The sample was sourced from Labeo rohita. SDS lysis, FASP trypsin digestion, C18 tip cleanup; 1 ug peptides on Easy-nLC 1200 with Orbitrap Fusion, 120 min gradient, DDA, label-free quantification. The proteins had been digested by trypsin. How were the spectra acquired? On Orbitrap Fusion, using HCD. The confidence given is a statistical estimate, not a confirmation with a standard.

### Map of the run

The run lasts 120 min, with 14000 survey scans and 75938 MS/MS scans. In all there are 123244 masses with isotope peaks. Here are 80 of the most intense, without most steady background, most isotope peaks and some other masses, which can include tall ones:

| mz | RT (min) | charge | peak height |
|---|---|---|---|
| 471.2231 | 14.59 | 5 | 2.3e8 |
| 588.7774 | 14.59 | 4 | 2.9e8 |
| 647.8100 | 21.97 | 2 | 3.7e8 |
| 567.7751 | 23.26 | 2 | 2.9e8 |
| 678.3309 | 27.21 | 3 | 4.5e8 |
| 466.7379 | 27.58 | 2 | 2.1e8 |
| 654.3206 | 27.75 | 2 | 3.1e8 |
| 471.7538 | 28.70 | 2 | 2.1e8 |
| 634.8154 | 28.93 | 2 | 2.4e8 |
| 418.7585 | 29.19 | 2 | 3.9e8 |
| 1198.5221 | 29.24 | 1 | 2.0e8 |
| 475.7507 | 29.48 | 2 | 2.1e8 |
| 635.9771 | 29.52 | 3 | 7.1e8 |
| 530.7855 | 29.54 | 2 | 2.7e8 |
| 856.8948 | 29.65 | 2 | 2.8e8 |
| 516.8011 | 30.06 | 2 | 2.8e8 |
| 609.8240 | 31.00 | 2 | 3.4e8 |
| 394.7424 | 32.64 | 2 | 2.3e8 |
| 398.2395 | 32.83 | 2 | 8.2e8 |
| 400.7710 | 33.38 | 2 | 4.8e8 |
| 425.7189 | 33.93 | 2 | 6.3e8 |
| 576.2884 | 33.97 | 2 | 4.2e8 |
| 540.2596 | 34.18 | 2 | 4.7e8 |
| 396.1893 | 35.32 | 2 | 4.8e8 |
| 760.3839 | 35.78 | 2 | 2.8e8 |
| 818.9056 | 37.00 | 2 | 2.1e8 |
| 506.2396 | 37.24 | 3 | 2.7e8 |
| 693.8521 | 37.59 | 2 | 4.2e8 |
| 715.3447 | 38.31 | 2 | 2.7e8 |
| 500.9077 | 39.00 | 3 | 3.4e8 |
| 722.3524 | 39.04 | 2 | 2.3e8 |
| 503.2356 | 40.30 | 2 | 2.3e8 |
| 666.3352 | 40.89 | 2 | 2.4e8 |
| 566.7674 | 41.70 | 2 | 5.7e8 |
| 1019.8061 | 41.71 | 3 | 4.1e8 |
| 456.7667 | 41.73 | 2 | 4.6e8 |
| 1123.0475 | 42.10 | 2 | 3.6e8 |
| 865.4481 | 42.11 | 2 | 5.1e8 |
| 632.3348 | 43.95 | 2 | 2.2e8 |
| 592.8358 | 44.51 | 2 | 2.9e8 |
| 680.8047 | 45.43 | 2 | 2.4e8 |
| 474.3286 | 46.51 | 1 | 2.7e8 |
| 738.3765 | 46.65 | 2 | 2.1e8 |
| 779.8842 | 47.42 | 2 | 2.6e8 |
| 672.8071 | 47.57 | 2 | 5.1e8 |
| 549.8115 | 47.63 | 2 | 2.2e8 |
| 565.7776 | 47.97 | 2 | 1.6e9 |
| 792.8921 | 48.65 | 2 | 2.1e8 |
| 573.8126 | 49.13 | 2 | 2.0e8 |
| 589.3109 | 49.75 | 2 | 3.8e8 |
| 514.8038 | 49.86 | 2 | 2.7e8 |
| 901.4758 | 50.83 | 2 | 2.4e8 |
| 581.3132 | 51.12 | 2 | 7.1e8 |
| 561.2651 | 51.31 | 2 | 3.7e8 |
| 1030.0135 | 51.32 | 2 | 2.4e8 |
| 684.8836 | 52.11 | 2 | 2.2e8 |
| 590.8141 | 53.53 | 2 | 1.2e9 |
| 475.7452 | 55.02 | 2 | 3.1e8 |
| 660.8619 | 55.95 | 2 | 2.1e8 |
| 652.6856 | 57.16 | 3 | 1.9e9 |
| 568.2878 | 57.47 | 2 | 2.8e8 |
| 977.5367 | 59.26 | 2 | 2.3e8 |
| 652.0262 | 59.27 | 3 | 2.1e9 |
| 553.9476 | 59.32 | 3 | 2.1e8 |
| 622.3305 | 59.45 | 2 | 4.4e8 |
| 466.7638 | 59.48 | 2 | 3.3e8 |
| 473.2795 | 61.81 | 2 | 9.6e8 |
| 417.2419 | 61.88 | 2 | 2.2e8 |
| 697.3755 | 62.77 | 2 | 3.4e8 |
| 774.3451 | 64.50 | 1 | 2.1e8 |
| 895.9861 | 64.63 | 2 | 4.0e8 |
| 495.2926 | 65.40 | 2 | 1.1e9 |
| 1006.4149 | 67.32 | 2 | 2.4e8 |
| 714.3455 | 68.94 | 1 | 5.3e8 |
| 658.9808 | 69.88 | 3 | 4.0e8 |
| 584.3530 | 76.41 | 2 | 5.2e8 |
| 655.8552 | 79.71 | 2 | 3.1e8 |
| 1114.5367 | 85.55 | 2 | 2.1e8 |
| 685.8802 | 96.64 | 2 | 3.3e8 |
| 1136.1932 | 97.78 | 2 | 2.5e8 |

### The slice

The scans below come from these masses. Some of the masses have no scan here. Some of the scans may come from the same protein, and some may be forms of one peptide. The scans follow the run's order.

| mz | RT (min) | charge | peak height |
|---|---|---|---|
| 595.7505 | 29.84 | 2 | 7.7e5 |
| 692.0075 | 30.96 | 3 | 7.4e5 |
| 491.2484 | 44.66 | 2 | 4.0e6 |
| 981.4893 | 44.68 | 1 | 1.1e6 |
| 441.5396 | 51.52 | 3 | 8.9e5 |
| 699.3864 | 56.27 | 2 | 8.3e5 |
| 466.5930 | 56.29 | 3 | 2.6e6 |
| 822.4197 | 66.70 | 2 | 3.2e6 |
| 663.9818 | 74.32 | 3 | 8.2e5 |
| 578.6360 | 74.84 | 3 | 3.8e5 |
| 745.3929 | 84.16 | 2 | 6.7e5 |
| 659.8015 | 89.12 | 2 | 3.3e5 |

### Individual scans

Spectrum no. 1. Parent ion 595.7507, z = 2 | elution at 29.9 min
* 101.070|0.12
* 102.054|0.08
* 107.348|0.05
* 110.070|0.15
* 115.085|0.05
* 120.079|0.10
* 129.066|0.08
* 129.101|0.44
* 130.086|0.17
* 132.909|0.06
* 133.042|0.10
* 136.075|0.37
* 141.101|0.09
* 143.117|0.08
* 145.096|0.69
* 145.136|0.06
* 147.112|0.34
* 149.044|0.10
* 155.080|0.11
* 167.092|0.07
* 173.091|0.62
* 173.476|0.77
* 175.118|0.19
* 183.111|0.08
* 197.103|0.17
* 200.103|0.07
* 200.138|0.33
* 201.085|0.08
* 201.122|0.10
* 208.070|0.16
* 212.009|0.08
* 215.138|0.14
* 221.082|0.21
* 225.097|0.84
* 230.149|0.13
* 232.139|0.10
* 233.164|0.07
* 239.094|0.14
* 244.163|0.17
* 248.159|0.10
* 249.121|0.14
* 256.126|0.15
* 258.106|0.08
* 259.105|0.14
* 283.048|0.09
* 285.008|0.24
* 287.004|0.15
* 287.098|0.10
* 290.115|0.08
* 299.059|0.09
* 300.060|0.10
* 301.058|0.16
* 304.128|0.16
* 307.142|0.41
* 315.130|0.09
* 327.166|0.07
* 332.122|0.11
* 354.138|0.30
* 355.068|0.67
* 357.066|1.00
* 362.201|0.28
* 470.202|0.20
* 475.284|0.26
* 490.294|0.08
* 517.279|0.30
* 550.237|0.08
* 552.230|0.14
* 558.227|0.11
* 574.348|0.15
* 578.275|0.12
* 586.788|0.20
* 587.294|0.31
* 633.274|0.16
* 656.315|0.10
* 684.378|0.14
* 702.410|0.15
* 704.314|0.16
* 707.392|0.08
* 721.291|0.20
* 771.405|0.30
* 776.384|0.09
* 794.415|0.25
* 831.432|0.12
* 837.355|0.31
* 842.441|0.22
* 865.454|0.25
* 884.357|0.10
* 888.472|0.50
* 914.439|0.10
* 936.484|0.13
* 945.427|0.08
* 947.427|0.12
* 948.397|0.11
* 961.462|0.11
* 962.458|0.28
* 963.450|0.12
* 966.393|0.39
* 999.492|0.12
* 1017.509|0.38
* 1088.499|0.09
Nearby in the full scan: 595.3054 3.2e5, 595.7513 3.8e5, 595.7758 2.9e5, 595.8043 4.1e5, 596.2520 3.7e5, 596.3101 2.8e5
Ranked matches:
1) SHEGFYYC(cam)K - almost certain
Assignments: immonium E = 102.054, immonium H = 110.070, immonium F = 120.079, y_1-H2O+ = 129.101, y_1-NH3+ = 130.086, immonium C(cam) = 133.042, immonium Y = 136.075, y_1+ = 147.112, a_2+ = 197.103, b_2+ = 225.097, y_2-NH3+ = 290.115, y_2+ = 307.142, b_3+ = 354.138, y_3+ = 470.202, y_8++ = 552.230, b_5+ = 558.227, y_4+ = 633.274, b_6+ = 721.291, y_6+ = 837.355, b_7+ = 884.357, y_7-H2O+ = 948.397, y_7+ = 966.393
Likely co-fragmented peptide: TAEGEQVINTK (2+, m/z 595.31): b_2+ = 173.091, y_2+ = 248.159, y_3+ = 362.201, y_4+ = 475.284, y_5+ = 574.348, y_6+ = 702.410, y_8+ = 888.472, y_9+ = 1017.509

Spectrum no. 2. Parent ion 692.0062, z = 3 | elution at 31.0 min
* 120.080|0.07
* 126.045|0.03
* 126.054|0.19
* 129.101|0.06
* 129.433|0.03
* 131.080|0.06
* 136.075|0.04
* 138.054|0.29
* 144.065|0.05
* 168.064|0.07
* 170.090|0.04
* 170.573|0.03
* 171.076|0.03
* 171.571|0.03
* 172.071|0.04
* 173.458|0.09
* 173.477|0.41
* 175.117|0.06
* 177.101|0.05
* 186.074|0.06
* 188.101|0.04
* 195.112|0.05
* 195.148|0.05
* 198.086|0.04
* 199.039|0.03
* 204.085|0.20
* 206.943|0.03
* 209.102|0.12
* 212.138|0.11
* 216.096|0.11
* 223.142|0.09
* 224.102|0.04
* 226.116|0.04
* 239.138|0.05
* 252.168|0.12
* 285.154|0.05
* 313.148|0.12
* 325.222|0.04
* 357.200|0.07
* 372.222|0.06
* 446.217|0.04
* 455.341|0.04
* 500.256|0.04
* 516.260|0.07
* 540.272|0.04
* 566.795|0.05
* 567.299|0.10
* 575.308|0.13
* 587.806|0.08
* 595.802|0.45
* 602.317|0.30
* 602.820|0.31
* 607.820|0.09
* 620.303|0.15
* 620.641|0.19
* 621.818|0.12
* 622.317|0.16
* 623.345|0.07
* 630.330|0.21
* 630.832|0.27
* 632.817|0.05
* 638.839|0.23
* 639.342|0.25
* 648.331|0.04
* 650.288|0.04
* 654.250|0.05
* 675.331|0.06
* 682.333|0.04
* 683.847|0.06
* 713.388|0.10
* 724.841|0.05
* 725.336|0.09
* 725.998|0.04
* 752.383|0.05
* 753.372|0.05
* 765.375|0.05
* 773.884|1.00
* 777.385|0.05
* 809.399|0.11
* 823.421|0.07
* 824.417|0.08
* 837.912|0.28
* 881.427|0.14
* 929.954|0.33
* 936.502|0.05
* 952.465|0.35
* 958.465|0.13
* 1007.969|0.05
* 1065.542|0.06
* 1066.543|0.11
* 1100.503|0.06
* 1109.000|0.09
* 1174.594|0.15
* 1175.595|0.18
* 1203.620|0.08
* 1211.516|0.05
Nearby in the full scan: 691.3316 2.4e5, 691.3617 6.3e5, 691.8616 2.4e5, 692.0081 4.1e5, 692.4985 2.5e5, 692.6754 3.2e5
Ranked matches: none found

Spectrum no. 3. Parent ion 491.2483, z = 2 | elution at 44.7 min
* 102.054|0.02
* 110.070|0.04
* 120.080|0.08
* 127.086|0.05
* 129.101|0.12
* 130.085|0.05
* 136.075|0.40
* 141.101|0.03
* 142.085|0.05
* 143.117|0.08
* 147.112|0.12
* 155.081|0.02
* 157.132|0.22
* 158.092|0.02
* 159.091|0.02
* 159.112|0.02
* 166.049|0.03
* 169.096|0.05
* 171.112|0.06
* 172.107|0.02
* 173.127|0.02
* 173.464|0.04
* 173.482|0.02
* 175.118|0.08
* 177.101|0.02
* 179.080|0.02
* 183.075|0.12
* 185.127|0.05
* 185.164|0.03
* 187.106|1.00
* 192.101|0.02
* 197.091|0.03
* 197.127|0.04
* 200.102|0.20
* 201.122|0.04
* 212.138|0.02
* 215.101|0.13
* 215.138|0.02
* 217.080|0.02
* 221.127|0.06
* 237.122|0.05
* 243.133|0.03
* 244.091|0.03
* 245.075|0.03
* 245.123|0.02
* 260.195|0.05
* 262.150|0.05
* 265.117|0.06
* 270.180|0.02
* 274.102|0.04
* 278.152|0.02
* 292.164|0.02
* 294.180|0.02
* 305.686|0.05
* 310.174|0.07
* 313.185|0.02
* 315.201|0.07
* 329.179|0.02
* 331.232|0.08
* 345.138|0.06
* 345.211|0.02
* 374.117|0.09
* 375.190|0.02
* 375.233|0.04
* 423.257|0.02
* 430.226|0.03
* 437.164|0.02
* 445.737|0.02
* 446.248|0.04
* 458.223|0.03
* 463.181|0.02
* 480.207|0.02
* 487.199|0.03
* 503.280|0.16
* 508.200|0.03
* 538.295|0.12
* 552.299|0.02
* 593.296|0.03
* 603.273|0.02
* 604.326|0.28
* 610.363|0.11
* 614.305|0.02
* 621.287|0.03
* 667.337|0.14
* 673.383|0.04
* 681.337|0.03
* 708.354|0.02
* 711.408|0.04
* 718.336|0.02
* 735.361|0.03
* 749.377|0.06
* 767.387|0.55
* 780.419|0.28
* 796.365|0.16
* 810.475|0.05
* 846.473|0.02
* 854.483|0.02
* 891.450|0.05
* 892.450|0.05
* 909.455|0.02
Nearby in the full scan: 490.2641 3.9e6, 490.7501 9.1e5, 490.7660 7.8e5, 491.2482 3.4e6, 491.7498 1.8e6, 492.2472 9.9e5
Ranked matches:
1) DVYTGDALK - almost certain
Assignments: y_1-H2O+ = 129.101, y_1-NH3+ = 130.085, immonium Y = 136.075, y_1+ = 147.112, internal AL-CO = 157.132, internal AL = 185.127, a_2+ = 187.106, b_2-H2O+ = 197.091, b_2+ = 215.101, internal YT-CO = 237.122, internal GDA = 244.091, y_2+ = 260.195, internal YT = 265.117, internal TGD = 274.102, y_3+ = 331.232, internal TGDA = 345.138, y_7-H2O++ = 375.190, internal YTGD = 437.164, y_5+ = 503.280, y_6+ = 604.326, y_7-H2O+ = 749.377, y_7+ = 767.387
Likely co-fragmented peptide: AQLEYLSR (2+, m/z 490.26): y_1+ = 175.118, b_2+ = 200.102, y_2+ = 262.150, b_3+ = 313.185, y_3+ = 375.233, y_4+ = 538.295, y_5+ = 667.337, y_6+ = 780.419

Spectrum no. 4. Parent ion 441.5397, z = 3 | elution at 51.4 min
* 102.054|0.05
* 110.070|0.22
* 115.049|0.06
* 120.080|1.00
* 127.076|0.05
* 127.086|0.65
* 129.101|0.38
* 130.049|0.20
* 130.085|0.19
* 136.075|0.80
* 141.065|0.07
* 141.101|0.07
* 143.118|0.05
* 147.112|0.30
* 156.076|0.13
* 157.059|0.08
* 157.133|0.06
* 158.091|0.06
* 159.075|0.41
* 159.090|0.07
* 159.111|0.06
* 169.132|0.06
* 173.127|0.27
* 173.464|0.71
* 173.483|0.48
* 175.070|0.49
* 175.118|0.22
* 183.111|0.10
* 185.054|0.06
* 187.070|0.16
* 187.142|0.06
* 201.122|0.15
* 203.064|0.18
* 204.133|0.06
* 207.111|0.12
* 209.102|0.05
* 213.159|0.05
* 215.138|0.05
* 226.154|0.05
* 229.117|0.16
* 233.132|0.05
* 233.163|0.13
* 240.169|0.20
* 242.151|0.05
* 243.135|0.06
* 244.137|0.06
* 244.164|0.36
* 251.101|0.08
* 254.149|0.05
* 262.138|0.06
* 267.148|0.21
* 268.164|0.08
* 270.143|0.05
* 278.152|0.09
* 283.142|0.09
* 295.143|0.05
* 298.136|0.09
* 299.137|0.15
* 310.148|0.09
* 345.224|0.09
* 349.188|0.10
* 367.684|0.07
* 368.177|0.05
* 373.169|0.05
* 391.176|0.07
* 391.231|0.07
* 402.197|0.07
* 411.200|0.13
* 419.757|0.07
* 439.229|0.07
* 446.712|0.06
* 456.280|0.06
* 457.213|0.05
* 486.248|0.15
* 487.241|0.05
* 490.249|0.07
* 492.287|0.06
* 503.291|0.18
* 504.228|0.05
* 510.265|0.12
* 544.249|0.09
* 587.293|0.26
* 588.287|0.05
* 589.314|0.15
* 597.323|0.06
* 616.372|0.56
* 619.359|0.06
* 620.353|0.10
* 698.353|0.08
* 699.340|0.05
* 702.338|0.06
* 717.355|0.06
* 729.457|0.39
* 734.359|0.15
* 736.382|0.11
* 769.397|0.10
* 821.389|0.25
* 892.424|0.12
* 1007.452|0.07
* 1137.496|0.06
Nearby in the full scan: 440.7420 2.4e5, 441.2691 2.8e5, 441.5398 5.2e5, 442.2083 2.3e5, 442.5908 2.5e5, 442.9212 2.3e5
Ranked matches:
1) DSLDASFTHAMK - almost certain
Assignments: immonium H = 110.070, immonium F = 120.080, y_1-H2O+ = 129.101, y_1-NH3+ = 130.085, y_1+ = 147.112, a_2+ = 175.070, b_2-H2O+ = 185.054, b_2+ = 203.064, y_2+ = 278.152, b_3-H2O+ = 298.136, internal THA = 310.148, y_3+ = 349.188, y_6++ = 367.684, y_7-H2O++ = 402.197, y_7++ = 411.200, y_8++ = 446.712, internal FTHA = 457.213, y_4+ = 486.248, y_9++ = 504.228, y_5+ = 587.293, y_6+ = 734.359, y_7+ = 821.389, y_8+ = 892.424, y_9+ = 1007.452

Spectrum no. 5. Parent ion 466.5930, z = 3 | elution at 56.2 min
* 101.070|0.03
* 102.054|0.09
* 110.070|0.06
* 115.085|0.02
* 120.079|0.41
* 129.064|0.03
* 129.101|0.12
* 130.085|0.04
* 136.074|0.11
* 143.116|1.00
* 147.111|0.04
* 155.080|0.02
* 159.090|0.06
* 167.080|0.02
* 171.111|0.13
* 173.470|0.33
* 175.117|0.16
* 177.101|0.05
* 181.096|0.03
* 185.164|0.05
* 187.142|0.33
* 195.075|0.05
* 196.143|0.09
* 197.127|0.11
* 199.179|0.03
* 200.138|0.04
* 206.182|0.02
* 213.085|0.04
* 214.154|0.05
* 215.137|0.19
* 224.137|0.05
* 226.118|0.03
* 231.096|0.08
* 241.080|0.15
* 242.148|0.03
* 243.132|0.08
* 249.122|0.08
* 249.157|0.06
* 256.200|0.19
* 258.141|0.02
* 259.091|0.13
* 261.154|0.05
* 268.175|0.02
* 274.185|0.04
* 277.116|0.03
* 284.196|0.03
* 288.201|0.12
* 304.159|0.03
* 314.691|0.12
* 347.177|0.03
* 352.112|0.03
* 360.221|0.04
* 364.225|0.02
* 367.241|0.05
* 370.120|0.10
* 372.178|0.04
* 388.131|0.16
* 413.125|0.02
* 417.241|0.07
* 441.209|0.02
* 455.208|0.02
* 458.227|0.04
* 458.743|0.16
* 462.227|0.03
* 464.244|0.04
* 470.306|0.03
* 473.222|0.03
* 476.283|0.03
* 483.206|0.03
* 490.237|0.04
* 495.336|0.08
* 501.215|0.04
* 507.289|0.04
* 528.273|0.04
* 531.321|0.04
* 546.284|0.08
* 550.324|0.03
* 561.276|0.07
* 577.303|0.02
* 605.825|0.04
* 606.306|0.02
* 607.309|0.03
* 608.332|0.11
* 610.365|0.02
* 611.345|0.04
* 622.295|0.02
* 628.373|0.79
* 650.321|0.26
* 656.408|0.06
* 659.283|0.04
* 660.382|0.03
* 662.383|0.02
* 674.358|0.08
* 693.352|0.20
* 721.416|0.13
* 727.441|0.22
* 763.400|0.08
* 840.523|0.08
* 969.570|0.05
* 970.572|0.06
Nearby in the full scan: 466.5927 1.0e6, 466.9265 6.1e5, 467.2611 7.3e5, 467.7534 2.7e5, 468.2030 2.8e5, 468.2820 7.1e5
Ranked matches:
1) GIEEEIVPLRKD - almost certain
Assignments: immonium E = 102.054, a_2+ = 143.116, b_2+ = 171.111, y_5++ = 314.691, y_6++ = 364.225, internal PLR = 367.241, internal EEE-H2O = 370.120, internal EEE = 388.131, y_8-H2O++ = 476.283, internal PLRK = 495.336, internal IEEE = 501.215, y_4+ = 531.321, y_5-H2O+ = 610.365, y_5-NH3+ = 611.345, y_5+ = 628.373, y_6+ = 727.441, y_7+ = 840.523, y_8+ = 969.570, y_8+ 13C = 970.572

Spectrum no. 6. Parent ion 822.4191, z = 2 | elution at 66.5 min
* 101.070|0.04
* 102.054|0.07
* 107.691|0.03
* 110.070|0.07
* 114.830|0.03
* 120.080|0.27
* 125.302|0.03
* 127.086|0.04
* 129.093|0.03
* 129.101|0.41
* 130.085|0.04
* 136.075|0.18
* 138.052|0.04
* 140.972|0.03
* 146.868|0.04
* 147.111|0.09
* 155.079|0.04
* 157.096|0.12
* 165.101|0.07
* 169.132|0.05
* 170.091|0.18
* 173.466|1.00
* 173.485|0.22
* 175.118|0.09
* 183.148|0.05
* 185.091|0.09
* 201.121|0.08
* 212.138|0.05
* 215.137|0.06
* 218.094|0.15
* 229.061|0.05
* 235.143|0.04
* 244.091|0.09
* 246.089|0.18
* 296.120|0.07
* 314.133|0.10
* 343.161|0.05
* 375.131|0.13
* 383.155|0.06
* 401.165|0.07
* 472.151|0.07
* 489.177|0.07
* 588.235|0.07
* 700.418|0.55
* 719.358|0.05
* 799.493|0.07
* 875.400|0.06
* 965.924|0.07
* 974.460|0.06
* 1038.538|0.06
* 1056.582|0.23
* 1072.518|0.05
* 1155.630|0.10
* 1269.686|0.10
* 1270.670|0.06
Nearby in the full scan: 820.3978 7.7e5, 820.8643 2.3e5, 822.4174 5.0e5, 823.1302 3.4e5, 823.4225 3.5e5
Ranked matches:
1) NMENVEQVPLTLEK - almost certain
Assignments: immonium Q = 101.070, immonium E = 102.054, y_1-H2O+ = 129.101, y_1-NH3+ = 130.085, y_1+ = 147.111, a_2+ = 218.094, b_2-NH3+ = 229.061, b_2+ = 246.089, internal ENV = 343.161, b_3+ = 375.131, b_4-NH3+ = 472.151, b_4+ = 489.177, b_5+ = 588.235, y_6+ = 700.418, y_7+ = 799.493, y_9+ = 1056.582, y_11+ = 1269.686

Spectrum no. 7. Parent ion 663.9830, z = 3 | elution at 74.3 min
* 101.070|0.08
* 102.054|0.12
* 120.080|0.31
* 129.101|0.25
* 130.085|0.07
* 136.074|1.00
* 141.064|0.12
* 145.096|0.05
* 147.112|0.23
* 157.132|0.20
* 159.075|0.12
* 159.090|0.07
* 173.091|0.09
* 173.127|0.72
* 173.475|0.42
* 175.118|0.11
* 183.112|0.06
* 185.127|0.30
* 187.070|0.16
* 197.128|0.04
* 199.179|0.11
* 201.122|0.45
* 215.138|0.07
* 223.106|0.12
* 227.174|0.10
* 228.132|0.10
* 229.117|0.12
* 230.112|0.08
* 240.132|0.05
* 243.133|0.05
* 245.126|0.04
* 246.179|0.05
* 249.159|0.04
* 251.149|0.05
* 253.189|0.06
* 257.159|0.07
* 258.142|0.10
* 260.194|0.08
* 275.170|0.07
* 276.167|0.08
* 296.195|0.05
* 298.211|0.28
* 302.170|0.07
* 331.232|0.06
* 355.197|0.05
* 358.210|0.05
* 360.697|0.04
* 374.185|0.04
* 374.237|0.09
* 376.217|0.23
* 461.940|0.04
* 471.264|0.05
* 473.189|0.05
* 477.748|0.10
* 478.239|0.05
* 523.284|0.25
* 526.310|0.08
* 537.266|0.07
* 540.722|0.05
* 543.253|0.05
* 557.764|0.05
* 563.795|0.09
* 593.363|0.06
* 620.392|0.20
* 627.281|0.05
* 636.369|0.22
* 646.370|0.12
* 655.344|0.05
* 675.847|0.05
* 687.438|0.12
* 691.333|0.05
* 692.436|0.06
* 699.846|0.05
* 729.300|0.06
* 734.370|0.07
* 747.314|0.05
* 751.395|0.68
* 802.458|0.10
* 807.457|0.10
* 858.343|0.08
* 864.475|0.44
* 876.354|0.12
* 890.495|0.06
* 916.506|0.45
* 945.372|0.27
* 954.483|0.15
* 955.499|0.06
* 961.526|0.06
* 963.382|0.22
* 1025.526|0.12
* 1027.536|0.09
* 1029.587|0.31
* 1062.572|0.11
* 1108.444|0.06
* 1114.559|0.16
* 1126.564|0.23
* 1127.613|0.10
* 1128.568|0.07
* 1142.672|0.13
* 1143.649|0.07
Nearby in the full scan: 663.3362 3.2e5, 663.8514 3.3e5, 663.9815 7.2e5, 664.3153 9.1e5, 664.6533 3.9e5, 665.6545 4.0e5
Ranked matches:
1) GETDKDTESYLDLFTQK - almost certain
Assignments: immonium Q = 101.070, immonium E = 102.054, immonium F = 120.080, y_1-H2O+ = 129.101, y_1-NH3+ = 130.085, immonium Y = 136.074, y_1+ = 147.112, a_2+ = 159.075, b_2+ = 187.070, y_2-H2O+ = 257.159, y_2-NH3+ = 258.142, y_2+ = 275.170, y_3-H2O+ = 358.210, y_3+ = 376.217, b_9-H2O++ = 473.189, y_4+ = 523.284, y_5+ = 636.369, b_7-H2O+ = 729.300, y_6-NH3+ = 734.370, b_7+ = 747.314, y_6+ = 751.395, b_8-H2O+ = 858.343, y_7+ = 864.475, b_8+ = 876.354, b_9-H2O+ = 945.372, b_9+ = 963.382, y_8+ = 1027.536, b_10-H2O+ = 1108.444, y_9+ = 1114.559

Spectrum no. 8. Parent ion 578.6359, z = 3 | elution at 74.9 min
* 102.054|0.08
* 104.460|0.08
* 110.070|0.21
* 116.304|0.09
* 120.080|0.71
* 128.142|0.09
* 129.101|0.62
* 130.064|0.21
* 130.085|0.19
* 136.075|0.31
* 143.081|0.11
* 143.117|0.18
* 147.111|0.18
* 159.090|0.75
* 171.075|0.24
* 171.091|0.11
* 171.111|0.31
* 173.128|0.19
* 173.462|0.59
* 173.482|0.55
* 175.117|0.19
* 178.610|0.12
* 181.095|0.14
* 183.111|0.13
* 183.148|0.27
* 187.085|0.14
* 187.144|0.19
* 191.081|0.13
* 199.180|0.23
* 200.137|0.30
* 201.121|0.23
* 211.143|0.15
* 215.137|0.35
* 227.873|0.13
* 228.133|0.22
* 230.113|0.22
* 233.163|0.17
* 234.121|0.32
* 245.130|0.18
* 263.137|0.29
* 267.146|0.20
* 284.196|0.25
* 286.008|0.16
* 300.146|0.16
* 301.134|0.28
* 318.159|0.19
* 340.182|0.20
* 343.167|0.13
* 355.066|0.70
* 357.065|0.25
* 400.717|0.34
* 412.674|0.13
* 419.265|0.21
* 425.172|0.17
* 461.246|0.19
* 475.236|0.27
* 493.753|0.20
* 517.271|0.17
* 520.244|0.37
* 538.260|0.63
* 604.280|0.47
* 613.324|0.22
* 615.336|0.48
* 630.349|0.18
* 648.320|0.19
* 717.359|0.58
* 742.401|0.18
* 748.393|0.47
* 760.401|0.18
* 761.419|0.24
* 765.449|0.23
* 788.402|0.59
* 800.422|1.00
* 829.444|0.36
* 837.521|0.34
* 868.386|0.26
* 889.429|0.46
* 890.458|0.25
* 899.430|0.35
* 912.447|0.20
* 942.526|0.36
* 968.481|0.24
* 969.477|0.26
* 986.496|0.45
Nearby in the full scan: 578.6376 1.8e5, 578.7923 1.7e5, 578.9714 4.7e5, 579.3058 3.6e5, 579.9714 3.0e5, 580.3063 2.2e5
Ranked matches:
1) ETHGLPLPTALENWR - almost certain
Assignments: a_1+ = 102.054, immonium H = 110.070, immonium W = 159.090, y_1+ = 175.117, b_6++ = 318.159, b_4+ = 425.172, y_3+ = 475.236, y_8++ = 493.753, b_5-H2O+ = 520.244, b_5+ = 538.260, y_4+ = 604.280, y_5+ = 717.359, b_7+ = 748.393, y_6+ = 788.402, y_8-H2O+ = 968.481, y_8-NH3+ = 969.477, y_8+ = 986.496

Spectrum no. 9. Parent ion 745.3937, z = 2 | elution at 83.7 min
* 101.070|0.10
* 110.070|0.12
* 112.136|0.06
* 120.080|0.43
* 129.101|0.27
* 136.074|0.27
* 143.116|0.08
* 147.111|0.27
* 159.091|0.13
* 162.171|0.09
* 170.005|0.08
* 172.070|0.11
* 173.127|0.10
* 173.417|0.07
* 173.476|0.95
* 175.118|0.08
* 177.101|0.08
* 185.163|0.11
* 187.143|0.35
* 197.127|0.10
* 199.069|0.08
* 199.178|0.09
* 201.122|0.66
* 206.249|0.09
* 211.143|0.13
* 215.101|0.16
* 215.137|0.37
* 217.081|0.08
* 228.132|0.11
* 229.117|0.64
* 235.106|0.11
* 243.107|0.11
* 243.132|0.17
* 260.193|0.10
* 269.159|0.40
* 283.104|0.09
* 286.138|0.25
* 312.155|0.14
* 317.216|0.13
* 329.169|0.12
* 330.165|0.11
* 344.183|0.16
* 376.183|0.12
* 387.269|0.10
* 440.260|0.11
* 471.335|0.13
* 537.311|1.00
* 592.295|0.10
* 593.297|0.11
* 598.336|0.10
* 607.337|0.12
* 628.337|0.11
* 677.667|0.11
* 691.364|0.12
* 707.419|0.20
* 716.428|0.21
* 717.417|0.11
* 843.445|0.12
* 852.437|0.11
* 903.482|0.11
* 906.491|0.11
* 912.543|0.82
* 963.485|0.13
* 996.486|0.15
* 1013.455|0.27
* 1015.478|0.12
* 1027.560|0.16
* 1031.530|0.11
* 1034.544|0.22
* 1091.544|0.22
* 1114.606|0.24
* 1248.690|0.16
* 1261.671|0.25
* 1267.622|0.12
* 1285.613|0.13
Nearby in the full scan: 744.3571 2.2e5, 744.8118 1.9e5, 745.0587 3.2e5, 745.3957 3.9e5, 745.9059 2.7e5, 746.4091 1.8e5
Ranked matches:
1) VEFSDPVTLDLVR - highly likely
Assignments: immonium F = 120.080, y_1+ = 175.118, a_2+ = 201.122, b_2+ = 229.117, internal DPV = 312.155, internal TLD = 330.165, b_3+ = 376.183, y_3+ = 387.269, y_6+ = 716.428, y_8+ = 912.543, y_9+ = 1027.560, y_10+ = 1114.606, y_11+ = 1261.671

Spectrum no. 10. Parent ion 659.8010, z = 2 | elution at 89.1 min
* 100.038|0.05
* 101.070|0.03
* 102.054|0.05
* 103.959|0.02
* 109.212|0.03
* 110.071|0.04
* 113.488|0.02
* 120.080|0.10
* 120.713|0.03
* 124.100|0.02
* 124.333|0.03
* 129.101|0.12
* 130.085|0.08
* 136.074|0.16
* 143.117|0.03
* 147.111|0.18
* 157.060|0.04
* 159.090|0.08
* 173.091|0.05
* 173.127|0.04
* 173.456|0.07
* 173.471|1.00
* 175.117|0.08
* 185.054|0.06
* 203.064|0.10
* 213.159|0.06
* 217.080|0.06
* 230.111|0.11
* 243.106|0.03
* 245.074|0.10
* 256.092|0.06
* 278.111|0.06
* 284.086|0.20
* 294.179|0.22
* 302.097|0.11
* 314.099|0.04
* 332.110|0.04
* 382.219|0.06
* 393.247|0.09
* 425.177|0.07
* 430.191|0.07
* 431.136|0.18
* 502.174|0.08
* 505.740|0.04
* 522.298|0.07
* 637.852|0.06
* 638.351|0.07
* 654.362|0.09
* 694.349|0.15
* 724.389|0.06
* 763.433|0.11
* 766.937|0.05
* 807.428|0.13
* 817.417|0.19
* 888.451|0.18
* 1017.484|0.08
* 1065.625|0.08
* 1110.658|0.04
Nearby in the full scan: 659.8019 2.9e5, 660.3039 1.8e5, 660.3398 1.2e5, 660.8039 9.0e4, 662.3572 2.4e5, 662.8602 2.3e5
Ranked matches:
1) (ac)-GSDEAYNFVFK - almost certain
Assignments: b_1+ = 100.038, immonium E = 102.054, immonium F = 120.080, y_1-H2O+ = 129.101, y_1-NH3+ = 130.085, immonium Y = 136.074, y_1+ = 147.111, b_3-H2O+ = 284.086, y_2+ = 294.179, b_3+ = 302.097, y_3+ = 393.247, internal YNF = 425.177, b_4+ = 431.136, b_5+ = 502.174, y_5+ = 654.362, y_6+ = 817.417, y_7+ = 888.451, y_8+ = 1017.484

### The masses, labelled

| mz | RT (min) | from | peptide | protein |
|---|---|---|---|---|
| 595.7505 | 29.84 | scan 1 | SHEGFYYC(cam)K | Fc receptor-like protein 5 (A0ABQ8LAZ2) |
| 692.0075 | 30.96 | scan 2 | unknown | - |
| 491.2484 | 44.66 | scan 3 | DVYTGDALK | Proteasome subunit beta (A0A498N6J0) |
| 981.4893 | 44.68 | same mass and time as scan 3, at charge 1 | DVYTGDALK | Proteasome subunit beta (A0A498N6J0) |
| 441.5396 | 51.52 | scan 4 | DSLDASFTHAMK | KH domain-containing, RNA-binding, signal transduction-associated protein 1 (A0A498LWG3) |
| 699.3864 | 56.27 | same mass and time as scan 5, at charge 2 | GIEEEIVPLRKD | Proteasome subunit beta (A0A498N6J0) |
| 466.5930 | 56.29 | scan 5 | GIEEEIVPLRKD | Proteasome subunit beta (A0A498N6J0) |
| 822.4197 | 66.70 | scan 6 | NMENVEQVPLTLEK | Proteasome subunit beta (A0A498N6J0) |
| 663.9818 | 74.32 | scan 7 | GETDKDTESYLDLFTQK | KH domain-containing, RNA-binding, signal transduction-associated protein 1 (A0A498LWG3) |
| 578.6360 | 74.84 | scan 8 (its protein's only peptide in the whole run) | ETHGLPLPTALENWR | Lysophosphatidic acid phosphatase type 6 (A0ABQ8MEK4) (rests on one peptide) |
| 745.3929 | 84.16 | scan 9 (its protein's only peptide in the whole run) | VEFSDPVTLDLVR | Beta-1,4-galactosyltransferase (A0ABQ8M2C7) (rests on one peptide) |
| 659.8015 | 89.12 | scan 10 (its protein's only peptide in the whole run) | (ac)-GSDEAYNFVFK | Ras-related protein Rab-25 (A0A498NRK4) (rests on one peptide) |

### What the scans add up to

- Scans 3, 5 and 6: 3 peptides of Proteasome subunit beta (ROHU_020183, A0A498N6J0). These scans cover residues 181-194, 210-218 and 226-237 of its 237 residues.
- Scans 4 and 7: 2 peptides of KH domain-containing, RNA-binding, signal transduction-associated protein 1 (ROHU_029499, A0A498LWG3). These scans cover residues 16-27 and 39-55 of its 352 residues.